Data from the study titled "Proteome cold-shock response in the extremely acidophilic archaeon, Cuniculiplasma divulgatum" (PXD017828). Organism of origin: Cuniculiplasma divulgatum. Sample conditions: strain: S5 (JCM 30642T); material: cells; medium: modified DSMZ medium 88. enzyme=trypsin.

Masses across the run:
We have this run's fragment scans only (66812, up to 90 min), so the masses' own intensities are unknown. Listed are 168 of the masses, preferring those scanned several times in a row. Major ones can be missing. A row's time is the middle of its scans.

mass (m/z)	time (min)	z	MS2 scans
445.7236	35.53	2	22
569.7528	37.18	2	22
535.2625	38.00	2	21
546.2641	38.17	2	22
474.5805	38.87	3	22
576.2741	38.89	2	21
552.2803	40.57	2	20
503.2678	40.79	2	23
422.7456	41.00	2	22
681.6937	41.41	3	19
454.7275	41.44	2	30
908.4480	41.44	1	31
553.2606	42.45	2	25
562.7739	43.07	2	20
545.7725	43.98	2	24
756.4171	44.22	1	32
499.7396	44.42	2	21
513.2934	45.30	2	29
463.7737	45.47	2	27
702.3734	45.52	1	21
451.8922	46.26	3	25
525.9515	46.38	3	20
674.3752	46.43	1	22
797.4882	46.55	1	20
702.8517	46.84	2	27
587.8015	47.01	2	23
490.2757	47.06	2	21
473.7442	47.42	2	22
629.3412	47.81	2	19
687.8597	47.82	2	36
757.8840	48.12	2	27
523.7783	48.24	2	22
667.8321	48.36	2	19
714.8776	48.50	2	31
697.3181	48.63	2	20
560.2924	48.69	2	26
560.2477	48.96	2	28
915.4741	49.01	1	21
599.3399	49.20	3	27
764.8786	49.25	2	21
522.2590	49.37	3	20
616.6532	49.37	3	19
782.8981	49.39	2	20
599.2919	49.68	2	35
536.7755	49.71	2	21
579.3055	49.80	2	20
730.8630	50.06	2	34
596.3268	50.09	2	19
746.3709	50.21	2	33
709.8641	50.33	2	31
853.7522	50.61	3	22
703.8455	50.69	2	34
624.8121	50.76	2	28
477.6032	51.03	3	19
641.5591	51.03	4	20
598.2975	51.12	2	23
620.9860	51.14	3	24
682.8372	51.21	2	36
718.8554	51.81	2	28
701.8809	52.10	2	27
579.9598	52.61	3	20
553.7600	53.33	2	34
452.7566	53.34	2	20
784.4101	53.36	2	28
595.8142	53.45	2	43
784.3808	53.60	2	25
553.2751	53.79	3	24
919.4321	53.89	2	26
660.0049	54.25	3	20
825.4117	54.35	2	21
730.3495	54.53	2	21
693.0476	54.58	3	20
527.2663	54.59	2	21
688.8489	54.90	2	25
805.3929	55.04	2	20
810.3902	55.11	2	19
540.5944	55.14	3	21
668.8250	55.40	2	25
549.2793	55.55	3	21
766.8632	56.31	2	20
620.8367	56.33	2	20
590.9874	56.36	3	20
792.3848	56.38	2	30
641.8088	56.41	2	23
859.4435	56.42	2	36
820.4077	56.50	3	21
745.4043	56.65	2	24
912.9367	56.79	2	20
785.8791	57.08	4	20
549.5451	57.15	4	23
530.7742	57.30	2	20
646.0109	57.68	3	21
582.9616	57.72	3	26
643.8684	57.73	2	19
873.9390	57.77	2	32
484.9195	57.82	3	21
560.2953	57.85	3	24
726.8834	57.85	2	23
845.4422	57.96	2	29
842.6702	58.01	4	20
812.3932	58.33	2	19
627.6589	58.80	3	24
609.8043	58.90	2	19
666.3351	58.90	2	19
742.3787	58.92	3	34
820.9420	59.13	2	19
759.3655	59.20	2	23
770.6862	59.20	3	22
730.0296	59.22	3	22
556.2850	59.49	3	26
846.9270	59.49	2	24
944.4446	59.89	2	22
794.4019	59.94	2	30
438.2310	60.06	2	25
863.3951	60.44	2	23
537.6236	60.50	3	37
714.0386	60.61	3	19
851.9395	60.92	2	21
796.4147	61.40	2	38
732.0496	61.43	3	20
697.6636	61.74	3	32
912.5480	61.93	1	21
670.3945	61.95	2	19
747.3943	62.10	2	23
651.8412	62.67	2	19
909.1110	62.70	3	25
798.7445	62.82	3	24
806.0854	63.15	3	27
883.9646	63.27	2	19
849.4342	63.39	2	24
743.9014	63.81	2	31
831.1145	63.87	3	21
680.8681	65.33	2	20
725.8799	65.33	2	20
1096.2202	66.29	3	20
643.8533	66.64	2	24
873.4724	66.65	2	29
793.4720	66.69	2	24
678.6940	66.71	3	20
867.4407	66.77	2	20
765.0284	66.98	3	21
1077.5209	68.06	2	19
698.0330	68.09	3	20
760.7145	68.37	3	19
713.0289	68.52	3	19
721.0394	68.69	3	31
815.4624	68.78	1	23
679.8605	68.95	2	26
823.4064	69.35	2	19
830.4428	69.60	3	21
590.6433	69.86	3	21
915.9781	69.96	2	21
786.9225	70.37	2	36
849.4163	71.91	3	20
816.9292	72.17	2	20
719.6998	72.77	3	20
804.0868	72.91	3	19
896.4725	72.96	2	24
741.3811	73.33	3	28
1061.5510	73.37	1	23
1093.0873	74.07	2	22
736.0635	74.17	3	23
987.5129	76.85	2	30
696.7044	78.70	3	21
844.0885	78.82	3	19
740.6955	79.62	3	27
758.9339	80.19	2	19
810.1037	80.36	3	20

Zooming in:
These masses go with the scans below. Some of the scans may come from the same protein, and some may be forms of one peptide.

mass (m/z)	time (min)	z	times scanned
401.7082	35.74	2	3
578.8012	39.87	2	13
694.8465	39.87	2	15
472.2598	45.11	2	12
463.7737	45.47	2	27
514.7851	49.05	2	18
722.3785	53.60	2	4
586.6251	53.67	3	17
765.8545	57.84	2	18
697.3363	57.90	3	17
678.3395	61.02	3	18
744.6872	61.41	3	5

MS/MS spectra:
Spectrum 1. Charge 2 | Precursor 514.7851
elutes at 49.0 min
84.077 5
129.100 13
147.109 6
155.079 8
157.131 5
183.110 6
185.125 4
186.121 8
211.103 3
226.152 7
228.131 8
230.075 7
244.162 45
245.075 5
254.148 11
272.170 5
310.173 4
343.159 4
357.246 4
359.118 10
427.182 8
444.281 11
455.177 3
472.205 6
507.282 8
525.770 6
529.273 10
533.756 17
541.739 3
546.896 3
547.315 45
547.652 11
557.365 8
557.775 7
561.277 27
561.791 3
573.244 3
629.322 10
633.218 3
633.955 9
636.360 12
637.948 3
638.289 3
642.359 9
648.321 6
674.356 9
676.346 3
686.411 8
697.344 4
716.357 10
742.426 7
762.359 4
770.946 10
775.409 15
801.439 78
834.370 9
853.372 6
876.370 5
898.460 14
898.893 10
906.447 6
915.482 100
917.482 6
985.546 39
Peaks accounted for:
m/z 244.16: y(2)
m/z 357.25: y(3)
m/z 444.28: y(4)
m/z 557.37: y(5)
m/z 686.41: y(6)
m/z 801.44: y(7)
m/z 915.48: y(8)
m/z 228.13: b(2)
m/z 343.16: b(3)
m/z 472.21: b(4)
m/z 898.46: y(8)-17
m/z 455.18: b(4)-17
m/z 359.12: int. NDE
Proposed peptides:
  INDEISLPK (0.99)
Source protein: Large ribosomal subunit protein uL1 (rpl1, A0A1N5SI58)

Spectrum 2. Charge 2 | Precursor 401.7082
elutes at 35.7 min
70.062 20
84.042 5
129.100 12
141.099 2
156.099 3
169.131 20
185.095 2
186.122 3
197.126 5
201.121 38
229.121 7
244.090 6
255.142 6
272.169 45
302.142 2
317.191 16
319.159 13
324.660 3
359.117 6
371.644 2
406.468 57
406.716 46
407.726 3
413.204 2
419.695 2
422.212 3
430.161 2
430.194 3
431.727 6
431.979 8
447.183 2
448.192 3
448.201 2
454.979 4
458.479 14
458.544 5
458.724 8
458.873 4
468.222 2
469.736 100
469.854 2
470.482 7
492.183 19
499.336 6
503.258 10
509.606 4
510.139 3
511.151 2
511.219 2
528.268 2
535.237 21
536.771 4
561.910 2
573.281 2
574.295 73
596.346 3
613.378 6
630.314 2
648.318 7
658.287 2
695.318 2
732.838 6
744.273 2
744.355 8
Peaks accounted for:
m/z 503.26: y(4)
m/z 574.30: y(5)
m/z 229.12: b(2)
m/z 511.22: b(5)-18
m/z 201.12: a(2)
Proposed peptides:
  DIADNVR (0.80)
Source protein: Large ribosomal subunit protein uL1 (rpl1, A0A1N5SI58), if the peptide is right

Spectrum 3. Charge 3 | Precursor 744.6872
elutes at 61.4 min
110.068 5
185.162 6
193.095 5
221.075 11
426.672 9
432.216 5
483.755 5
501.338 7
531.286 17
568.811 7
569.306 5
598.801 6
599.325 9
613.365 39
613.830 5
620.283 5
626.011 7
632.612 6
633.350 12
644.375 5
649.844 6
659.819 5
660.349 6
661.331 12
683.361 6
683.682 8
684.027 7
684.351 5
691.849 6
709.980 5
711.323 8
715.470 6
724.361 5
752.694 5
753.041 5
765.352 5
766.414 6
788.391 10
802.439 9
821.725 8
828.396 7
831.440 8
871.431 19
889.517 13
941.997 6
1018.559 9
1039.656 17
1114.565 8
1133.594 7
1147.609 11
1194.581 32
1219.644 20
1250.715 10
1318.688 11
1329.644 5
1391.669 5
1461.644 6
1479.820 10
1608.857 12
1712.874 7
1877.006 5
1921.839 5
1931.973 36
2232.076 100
Peaks accounted for: nothing assigned
Proposed peptides: no confident match

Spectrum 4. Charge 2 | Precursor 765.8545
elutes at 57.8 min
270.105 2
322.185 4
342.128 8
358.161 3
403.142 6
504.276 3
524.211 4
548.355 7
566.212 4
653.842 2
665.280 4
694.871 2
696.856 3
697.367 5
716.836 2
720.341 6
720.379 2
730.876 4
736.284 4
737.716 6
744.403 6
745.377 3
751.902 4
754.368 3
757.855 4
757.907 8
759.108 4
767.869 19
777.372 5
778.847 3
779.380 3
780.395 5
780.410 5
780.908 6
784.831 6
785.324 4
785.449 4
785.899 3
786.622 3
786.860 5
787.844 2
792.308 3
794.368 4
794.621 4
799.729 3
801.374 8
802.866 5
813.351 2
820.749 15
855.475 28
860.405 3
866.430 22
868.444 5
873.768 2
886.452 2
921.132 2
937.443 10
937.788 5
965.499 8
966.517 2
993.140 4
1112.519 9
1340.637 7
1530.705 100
Peaks accounted for:
m/z 866.43: y(8)
m/z 965.50: y(9)
m/z 566.21: b(5)
m/z 665.28: b(6)
m/z 1530.71: precursor
Proposed peptides:
  DTADYVFGAEDLSK (0.60)
Source protein: Large ribosomal subunit protein uL1 (rpl1, A0A1N5SI58), if the peptide is right

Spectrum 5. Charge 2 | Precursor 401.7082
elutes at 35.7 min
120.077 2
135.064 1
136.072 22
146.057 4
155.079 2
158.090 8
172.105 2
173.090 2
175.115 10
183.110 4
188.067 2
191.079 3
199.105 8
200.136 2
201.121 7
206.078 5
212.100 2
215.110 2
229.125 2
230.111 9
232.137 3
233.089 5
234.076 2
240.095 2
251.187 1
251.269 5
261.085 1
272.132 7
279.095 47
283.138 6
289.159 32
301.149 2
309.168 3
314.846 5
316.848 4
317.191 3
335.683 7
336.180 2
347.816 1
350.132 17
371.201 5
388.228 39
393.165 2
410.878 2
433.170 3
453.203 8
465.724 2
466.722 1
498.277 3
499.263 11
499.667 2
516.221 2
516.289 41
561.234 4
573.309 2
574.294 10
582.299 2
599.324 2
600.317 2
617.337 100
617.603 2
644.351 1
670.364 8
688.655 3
Peaks accounted for:
m/z 175.12: y(1)
m/z 388.23: y(3)
m/z 574.29: y(5)
m/z 158.09: y(1)-17
m/z 371.20: y(3)-17
m/z 670.36: y(6)-17
m/z 335.68: y(6)-17^2
m/z 201.12: a(2)
Proposed peptides:
  DIADNVR (0.70)
Source protein: Large ribosomal subunit protein uL1 (rpl1, A0A1N5SI58), if the peptide is right

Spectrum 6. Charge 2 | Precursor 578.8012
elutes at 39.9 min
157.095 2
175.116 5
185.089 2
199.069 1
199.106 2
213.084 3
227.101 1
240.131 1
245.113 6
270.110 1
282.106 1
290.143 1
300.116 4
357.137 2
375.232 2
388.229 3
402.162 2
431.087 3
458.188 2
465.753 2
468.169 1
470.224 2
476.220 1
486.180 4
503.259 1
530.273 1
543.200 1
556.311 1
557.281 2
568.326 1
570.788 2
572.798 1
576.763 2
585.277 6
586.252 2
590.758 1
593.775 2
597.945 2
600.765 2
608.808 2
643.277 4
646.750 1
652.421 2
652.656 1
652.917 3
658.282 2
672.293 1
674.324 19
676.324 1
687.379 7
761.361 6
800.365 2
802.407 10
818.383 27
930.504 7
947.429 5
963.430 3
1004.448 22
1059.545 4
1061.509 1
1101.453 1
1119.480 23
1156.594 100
Peaks accounted for:
m/z 175.12: y(1)
m/z 388.23: y(3)
m/z 503.26: y(4)
m/z 687.38: y(6)
m/z 802.41: y(7)
m/z 930.50: y(8)
m/z 465.75: y(8)^2
m/z 1059.55: y(9)
m/z 530.27: y(9)^2
m/z 227.10: b(2)
m/z 470.22: b(4)
m/z 199.11: a(2)
m/z 1156.59: precursor
Proposed peptides:
  PEKDIADNVR (0.90)
Source protein: Large ribosomal subunit protein uL1 (rpl1, A0A1N5SI58)

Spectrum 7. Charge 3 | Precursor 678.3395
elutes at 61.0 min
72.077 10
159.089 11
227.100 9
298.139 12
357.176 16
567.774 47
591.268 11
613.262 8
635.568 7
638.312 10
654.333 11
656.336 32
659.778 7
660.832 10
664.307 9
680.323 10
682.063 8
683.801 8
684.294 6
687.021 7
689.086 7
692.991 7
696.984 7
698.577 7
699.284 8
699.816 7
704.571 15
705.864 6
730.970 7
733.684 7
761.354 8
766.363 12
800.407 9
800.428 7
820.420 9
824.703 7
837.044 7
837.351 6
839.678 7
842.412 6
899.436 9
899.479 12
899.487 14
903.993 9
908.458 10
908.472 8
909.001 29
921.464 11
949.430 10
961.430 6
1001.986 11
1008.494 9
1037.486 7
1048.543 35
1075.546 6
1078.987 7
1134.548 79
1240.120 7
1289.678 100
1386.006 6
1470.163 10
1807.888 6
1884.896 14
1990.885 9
Peaks accounted for:
m/z 591.27: y(5)
m/z 908.46: y(8)
m/z 1037.49: y(9)
m/z 1134.55: y(10)
m/z 567.77: y(10)^2
m/z 800.41: b(8)
m/z 899.49: b(9)
m/z 298.14: int. PEA
Proposed peptides:
  VASNVDTIVPEAVFSDQNK (0.90)
Source protein: UspA family nucleotide-binding protein (CSP5_1164, A0A1N5UYA8)

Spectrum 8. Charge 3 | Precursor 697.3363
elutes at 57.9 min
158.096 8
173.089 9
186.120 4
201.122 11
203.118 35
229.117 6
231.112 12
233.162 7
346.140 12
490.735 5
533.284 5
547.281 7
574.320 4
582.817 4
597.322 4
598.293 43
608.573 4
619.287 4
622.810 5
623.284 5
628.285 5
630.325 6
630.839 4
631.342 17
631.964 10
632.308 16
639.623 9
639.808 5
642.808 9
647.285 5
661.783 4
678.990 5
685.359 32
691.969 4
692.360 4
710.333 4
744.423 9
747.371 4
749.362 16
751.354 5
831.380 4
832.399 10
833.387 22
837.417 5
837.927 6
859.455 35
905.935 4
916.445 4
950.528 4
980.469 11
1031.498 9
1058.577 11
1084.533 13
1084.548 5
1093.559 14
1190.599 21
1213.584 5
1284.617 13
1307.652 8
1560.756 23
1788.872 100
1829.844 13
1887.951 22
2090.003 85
Peaks accounted for:
m/z 831.38: y(6)
m/z 1031.50: y(8)
m/z 1829.84: y(15)
m/z 832.40: b(7)
m/z 158.10: y(1)-17
m/z 233.16: a(2)
m/z 2090.00: precursor
Proposed peptides:
  FINDDINNISIHQDEFR (0.90)
Source protein: dTDP-D-glucose 4,6-dehydratase (CSP5_1043, A0A1N5UPB9)

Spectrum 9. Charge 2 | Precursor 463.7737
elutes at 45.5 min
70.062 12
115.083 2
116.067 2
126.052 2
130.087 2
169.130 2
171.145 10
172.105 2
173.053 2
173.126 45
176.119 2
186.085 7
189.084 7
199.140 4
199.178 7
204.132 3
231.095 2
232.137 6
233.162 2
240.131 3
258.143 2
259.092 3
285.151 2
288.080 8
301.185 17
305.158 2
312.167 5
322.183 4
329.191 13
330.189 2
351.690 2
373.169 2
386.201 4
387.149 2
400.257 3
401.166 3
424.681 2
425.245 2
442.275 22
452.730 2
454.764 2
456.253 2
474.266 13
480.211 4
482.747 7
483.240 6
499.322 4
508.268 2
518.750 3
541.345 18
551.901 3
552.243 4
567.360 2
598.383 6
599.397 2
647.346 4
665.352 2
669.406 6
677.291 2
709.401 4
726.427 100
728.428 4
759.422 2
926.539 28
Peaks accounted for:
m/z 329.19: y(3)
m/z 442.28: y(4)
m/z 541.35: y(5)
m/z 669.41: y(6)
m/z 726.43: y(7)
m/z 258.14: b(3)
m/z 386.20: b(4)
m/z 312.17: y(3)-17
m/z 425.25: y(4)-17
m/z 709.40: y(7)-17
m/z 240.13: b(3)-18
m/z 173.13: a(2)
m/z 454.76: precursor-18^2
m/z 926.54: precursor
m/z 186.09: int. GQ
Proposed peptides:
  SLGQVLGPR (0.99)
Source protein: Large ribosomal subunit protein uL1 (rpl1, A0A1N5SI58)

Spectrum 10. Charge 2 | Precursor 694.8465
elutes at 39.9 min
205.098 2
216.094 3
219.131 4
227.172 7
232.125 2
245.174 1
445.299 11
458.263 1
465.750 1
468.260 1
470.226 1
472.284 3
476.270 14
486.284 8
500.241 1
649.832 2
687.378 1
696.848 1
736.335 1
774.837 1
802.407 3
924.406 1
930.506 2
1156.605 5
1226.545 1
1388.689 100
Against scan 6, this peptide measures about 232.09 Da heavier. Shared peaks include scan 6's y(6), y(7), y(8) and y(8)^2.
Peaks accounted for:
m/z 687.38: y(6)
m/z 802.41: y(7)
m/z 930.51: y(8)
m/z 465.75: y(8)^2
m/z 1156.61: y(10)
m/z 205.10: a(2)
m/z 1388.69: precursor
Proposed peptides:
  TMPEKDIADNVR (0.90)
Source protein: Large ribosomal subunit protein uL1 (rpl1, A0A1N5SI58)

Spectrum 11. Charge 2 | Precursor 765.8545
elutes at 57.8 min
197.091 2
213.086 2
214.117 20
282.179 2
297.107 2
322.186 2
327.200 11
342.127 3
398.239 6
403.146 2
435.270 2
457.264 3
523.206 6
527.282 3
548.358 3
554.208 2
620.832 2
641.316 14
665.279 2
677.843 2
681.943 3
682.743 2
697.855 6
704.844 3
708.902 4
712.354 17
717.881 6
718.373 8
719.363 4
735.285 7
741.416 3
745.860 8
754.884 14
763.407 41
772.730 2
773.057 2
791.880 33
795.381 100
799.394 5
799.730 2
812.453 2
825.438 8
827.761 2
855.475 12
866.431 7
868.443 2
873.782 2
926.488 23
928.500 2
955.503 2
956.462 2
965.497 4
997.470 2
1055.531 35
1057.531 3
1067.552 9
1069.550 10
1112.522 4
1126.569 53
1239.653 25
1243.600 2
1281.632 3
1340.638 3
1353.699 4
Peaks accounted for:
m/z 719.36: y(7)
m/z 866.43: y(8)
m/z 965.50: y(9)
m/z 1243.60: y(11)
m/z 403.15: b(4)
m/z 665.28: b(6)
Proposed peptides:
  DTADYVFGAEDLSK (0.90)
Source protein: Large ribosomal subunit protein uL1 (rpl1, A0A1N5SI58)

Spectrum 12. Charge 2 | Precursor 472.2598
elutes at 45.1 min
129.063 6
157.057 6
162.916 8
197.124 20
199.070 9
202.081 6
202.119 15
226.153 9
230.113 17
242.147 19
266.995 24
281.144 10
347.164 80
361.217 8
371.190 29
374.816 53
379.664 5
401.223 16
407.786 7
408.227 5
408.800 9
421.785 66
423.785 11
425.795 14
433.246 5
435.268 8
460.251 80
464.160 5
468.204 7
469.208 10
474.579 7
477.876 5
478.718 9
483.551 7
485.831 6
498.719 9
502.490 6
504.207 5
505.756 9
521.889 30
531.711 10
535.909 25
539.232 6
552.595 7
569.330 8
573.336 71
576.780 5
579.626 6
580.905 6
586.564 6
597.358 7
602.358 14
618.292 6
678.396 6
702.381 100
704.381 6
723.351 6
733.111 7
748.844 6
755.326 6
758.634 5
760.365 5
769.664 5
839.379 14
Peaks accounted for:
m/z 347.16: y(3)
m/z 460.25: y(4)
m/z 573.34: y(5)
m/z 702.38: y(6)
m/z 401.22: y(7)^2
m/z 242.15: b(3)
m/z 371.19: b(4)
m/z 597.36: b(6)
Proposed peptides:
  AAVELIGDR (0.90)
Source protein: UspA family nucleotide-binding protein (CSP5_1164, A0A1N5UYA8)

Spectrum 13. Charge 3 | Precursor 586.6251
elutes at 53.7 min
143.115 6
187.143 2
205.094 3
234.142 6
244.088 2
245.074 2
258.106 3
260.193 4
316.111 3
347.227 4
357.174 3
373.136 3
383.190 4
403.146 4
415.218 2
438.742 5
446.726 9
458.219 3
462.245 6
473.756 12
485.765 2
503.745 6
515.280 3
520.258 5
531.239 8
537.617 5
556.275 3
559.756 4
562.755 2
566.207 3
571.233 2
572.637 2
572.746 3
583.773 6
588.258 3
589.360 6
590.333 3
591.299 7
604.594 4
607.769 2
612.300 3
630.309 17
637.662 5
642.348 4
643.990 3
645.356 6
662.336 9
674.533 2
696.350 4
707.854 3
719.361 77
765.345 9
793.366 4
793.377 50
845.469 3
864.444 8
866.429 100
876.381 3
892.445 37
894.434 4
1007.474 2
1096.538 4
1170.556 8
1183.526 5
Relative to scan 11, this peptide measures about 227.16 Da heavier. Recurring here: scan 11's y(7) and y(8). Moved by the same mass: that scan's b(4) to 630.31 (b(6) here), b(6) to 892.45 (b(8) here).
Peaks accounted for:
m/z 234.14: y(2)
m/z 347.23: y(3)
m/z 591.30: y(5)
m/z 662.34: y(6)
m/z 719.36: y(7)
m/z 866.43: y(8)
m/z 515.28: b(5)
m/z 630.31: b(6)
m/z 793.38: b(7)
m/z 892.45: b(8)
m/z 446.73: b(8)^2
m/z 520.26: b(9)^2
m/z 1096.54: b(10)
m/z 556.28: y(10)-17^2
m/z 612.30: b(6)-18
m/z 864.44: a(8)
m/z 373.14: int. GAED
m/z 403.15: int. DTAD
Proposed peptides:
  VKDTADYVFGAEDLSK (0.99)
Source protein: Large ribosomal subunit protein uL1 (rpl1, A0A1N5SI58)

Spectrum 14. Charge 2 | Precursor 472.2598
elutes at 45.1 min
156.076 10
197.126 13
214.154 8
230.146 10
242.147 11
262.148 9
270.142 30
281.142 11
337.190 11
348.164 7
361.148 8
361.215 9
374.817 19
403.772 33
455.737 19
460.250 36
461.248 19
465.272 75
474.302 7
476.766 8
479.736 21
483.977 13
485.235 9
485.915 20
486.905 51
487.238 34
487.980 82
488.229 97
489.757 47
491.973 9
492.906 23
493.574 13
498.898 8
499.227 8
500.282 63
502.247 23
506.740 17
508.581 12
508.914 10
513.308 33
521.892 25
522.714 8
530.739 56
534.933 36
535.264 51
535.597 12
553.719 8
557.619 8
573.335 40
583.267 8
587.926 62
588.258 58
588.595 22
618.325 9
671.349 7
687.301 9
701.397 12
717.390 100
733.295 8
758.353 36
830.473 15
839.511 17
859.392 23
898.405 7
Same precursor as scan 12 and at about the same time. Recurring here: that scan's b(3), y(4) and y(5).
Peaks accounted for:
m/z 460.25: y(4)
m/z 573.34: y(5)
m/z 242.15: b(3)
m/z 214.15: a(3)
Proposed peptides:
  AAVELIGDR (0.90)
Source protein: UspA family nucleotide-binding protein (CSP5_1164, A0A1N5UYA8)

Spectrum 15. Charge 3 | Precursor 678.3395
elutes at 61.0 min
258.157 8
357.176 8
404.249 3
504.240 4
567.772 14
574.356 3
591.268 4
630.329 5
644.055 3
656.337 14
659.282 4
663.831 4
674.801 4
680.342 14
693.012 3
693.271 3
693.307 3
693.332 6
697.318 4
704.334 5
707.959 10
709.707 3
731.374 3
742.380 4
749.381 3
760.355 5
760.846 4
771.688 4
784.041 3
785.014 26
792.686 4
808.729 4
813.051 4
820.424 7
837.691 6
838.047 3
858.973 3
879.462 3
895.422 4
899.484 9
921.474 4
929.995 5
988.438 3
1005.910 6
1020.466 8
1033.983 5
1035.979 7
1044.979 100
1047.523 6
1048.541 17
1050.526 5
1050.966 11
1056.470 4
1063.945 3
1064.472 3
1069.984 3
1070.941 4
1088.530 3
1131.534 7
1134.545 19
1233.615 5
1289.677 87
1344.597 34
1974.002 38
The same precursor as scan 7 and at about the same time. The peaks in common include scan 7's b(9), y(5), y(10) and y(10)^2.
Peaks accounted for:
m/z 504.24: y(4)
m/z 591.27: y(5)
m/z 1134.55: y(10)
m/z 567.77: y(10)^2
m/z 1233.62: y(11)
m/z 899.48: b(9)
m/z 1020.47: y(9)-17
Proposed peptides:
  VASNVDTIVPEAVFSDQNK (0.60)
Source protein: UspA family nucleotide-binding protein (CSP5_1164, A0A1N5UYA8), if the peptide is right

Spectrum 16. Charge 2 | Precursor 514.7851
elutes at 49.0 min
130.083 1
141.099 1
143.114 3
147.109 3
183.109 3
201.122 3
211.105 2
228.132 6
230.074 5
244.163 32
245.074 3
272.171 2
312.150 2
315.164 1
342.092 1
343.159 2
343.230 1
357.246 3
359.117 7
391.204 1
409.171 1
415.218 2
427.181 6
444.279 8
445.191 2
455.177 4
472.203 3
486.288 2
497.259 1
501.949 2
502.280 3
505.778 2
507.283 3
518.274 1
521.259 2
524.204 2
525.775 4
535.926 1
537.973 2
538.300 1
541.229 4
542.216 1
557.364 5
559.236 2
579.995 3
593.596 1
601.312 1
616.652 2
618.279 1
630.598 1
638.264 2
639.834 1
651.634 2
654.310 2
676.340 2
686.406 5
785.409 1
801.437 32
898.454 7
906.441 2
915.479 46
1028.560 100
Same precursor as scan 1 and at about the same time. Shared peaks include scan 1's b(4), y(2), y(3), y(4), y(5), y(6), y(7) and y(8).
Peaks accounted for:
m/z 244.16: y(2)
m/z 357.25: y(3)
m/z 444.28: y(4)
m/z 557.36: y(5)
m/z 686.41: y(6)
m/z 801.44: y(7)
m/z 915.48: y(8)
m/z 228.13: b(2)
m/z 343.16: b(3)
m/z 472.20: b(4)
m/z 785.41: b(7)
m/z 898.45: y(8)-17
m/z 211.11: b(2)-17
m/z 455.18: b(4)-17
m/z 654.31: b(6)-18
m/z 315.16: a(3)
m/z 505.78: precursor-18^2
m/z 1028.56: precursor
m/z 201.12: int. IS
m/z 230.07: int. ND
m/z 245.07: int. DE
m/z 359.12: int. NDE
m/z 445.19: int. DEIS
Proposed peptides:
  INDEISLPK (0.99)
Source protein: Large ribosomal subunit protein uL1 (rpl1, A0A1N5SI58)

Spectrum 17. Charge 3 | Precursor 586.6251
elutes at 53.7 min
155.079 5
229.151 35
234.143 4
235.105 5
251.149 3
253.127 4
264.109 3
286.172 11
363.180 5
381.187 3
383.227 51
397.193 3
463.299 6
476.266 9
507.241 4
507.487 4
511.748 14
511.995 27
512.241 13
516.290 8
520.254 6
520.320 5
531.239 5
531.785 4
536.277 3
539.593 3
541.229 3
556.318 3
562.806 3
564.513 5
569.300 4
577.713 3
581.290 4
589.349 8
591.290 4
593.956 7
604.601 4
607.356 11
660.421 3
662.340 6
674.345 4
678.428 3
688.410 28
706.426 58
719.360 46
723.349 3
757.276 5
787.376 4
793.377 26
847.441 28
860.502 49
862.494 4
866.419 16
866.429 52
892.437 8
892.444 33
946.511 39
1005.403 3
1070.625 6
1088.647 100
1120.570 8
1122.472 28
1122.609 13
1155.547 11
The same precursor as scan 13 and at about the same time. Recurring here: that scan's b(7), b(8), b(9)^2, y(2), y(6), y(7) and y(8).
Peaks accounted for:
m/z 234.14: y(2)
m/z 662.34: y(6)
m/z 719.36: y(7)
m/z 866.43: y(8)
m/z 793.38: b(7)
m/z 397.19: b(7)^2
m/z 892.44: b(8)
m/z 520.25: b(9)^2
m/z 511.75: b(9)-17^2
Proposed peptides:
  VKDTADYVFGAEDLSK (0.90)
Source protein: Large ribosomal subunit protein uL1 (rpl1, A0A1N5SI58)

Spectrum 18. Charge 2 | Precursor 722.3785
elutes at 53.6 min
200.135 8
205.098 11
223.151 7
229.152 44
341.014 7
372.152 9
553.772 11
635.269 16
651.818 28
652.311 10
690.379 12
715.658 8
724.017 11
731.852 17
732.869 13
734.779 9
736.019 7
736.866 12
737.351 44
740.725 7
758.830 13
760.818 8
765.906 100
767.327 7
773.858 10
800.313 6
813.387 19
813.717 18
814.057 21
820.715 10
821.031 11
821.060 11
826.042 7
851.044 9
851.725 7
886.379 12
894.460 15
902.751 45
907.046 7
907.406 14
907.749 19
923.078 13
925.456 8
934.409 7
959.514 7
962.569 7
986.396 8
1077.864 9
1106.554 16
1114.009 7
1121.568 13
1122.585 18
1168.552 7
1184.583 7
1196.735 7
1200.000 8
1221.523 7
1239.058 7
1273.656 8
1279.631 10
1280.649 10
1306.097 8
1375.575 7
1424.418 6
Peaks accounted for:
m/z 959.51: y(8)
m/z 372.15: b(3)
m/z 1184.58: b(10)
m/z 1279.63: b(11)-18
Proposed peptides:
  NQEIC(cam)PIVETIK (0.90)
Source protein: Transcriptional regulator (CPM_1791, A0A1N5WKM3)

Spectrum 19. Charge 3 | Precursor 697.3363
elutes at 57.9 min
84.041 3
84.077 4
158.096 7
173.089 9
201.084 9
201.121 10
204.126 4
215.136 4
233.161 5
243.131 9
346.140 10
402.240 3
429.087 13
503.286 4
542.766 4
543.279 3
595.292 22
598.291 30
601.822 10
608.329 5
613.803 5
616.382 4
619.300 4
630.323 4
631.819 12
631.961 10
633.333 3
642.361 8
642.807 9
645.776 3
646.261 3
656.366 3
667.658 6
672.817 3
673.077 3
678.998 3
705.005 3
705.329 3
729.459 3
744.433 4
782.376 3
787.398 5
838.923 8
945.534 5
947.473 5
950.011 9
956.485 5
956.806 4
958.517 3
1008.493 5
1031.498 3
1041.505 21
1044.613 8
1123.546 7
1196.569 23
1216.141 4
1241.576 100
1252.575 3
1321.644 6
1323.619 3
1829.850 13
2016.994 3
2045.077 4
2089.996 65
Peaks accounted for:
m/z 1031.50: y(8)
m/z 1829.85: y(15)
m/z 1241.58: y(10)-17
m/z 1041.51: b(9)-18
m/z 233.16: a(2)
m/z 2090.00: precursor
Proposed peptides:
  FINDDINNISIHQDEFR (0.60)
Source protein: dTDP-D-glucose 4,6-dehydratase (CSP5_1043, A0A1N5UPB9), if the peptide is right

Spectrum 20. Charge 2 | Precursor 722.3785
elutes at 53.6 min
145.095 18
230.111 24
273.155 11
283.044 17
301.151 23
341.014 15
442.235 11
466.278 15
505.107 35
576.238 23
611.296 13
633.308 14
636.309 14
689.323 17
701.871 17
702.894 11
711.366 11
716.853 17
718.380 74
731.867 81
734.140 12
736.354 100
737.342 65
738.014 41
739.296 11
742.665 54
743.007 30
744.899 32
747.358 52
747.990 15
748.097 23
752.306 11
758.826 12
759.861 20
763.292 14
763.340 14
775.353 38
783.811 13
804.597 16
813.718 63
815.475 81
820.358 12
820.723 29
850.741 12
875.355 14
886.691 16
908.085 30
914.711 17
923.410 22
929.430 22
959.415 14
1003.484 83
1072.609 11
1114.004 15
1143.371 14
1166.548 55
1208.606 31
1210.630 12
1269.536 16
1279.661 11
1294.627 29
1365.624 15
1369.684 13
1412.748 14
Peaks accounted for:
m/z 1072.61: y(9)
m/z 1166.55: b(10)-18
m/z 1279.66: b(11)-18
Proposed peptides:
  NQEIC(cam)PIVETIK (0.60)
Source protein: Transcriptional regulator (CPM_1791, A0A1N5WKM3), if the peptide is right

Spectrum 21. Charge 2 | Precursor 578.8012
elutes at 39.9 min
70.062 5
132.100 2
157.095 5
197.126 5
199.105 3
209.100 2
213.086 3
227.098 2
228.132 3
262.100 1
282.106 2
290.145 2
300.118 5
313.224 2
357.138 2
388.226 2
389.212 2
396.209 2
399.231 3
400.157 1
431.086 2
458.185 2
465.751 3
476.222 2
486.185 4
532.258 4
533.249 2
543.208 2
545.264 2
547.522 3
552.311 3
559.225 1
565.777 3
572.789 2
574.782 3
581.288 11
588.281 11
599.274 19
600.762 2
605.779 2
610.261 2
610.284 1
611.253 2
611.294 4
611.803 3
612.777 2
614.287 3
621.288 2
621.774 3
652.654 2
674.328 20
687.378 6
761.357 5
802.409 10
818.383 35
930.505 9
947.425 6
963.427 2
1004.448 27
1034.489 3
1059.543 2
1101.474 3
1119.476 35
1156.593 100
Same precursor as scan 6 and at about the same time. The peaks in common include that scan's b(2), y(3), y(6), y(7), y(8), y(8)^2 and y(9).
Peaks accounted for:
m/z 388.23: y(3)
m/z 687.38: y(6)
m/z 802.41: y(7)
m/z 930.51: y(8)
m/z 465.75: y(8)^2
m/z 1059.54: y(9)
m/z 227.10: b(2)
m/z 199.11: a(2)
m/z 1156.59: precursor
Proposed peptides:
  PEKDIADNVR (0.75)
Source protein: Large ribosomal subunit protein uL1 (rpl1, A0A1N5SI58), if the peptide is right

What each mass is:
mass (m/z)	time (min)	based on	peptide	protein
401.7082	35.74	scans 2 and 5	DIADNVR (uncertain)	rpl1, if the peptide is right
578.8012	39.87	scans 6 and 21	PEKDIADNVR	rpl1
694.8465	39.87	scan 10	TMPEKDIADNVR	rpl1
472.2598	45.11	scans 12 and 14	AAVELIGDR	UspA family nucleotide-binding protein (A0A1N5UYA8)
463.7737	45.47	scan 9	SLGQVLGPR	rpl1
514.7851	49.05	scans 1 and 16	INDEISLPK	rpl1
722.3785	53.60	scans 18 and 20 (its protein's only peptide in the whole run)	NQEIC(cam)PIVETIK	Transcriptional regulator (A0A1N5WKM3) (rests on one peptide)
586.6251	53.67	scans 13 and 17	VKDTADYVFGAEDLSK	rpl1
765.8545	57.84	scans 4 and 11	DTADYVFGAEDLSK	rpl1
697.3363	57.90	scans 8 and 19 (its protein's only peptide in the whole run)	FINDDINNISIHQDEFR	dTDP-D-glucose 4,6-dehydratase (A0A1N5UPB9) (rests on one peptide)
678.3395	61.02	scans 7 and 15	VASNVDTIVPEAVFSDQNK	UspA family nucleotide-binding protein (A0A1N5UYA8)
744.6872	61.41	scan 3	unknown	-

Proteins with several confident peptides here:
- Scans 1, 6, 9, 10, 11, 13, 16 and 17: 6 peptides of Large ribosomal subunit protein uL1 (rpl1, A0A1N5SI58). These scans cover residues 41-49, 69-84, 115-123 and 165-176 of its 213 residues. Scans 2, 4, 5 and 21 may belong here too.
- Scans 7, 12 and 14: 2 peptides of UspA family nucleotide-binding protein (CSP5_1164, A0A1N5UYA8). These scans cover residues 42-60 and 68-76 of its 146 residues. Scan 15 may belong here too.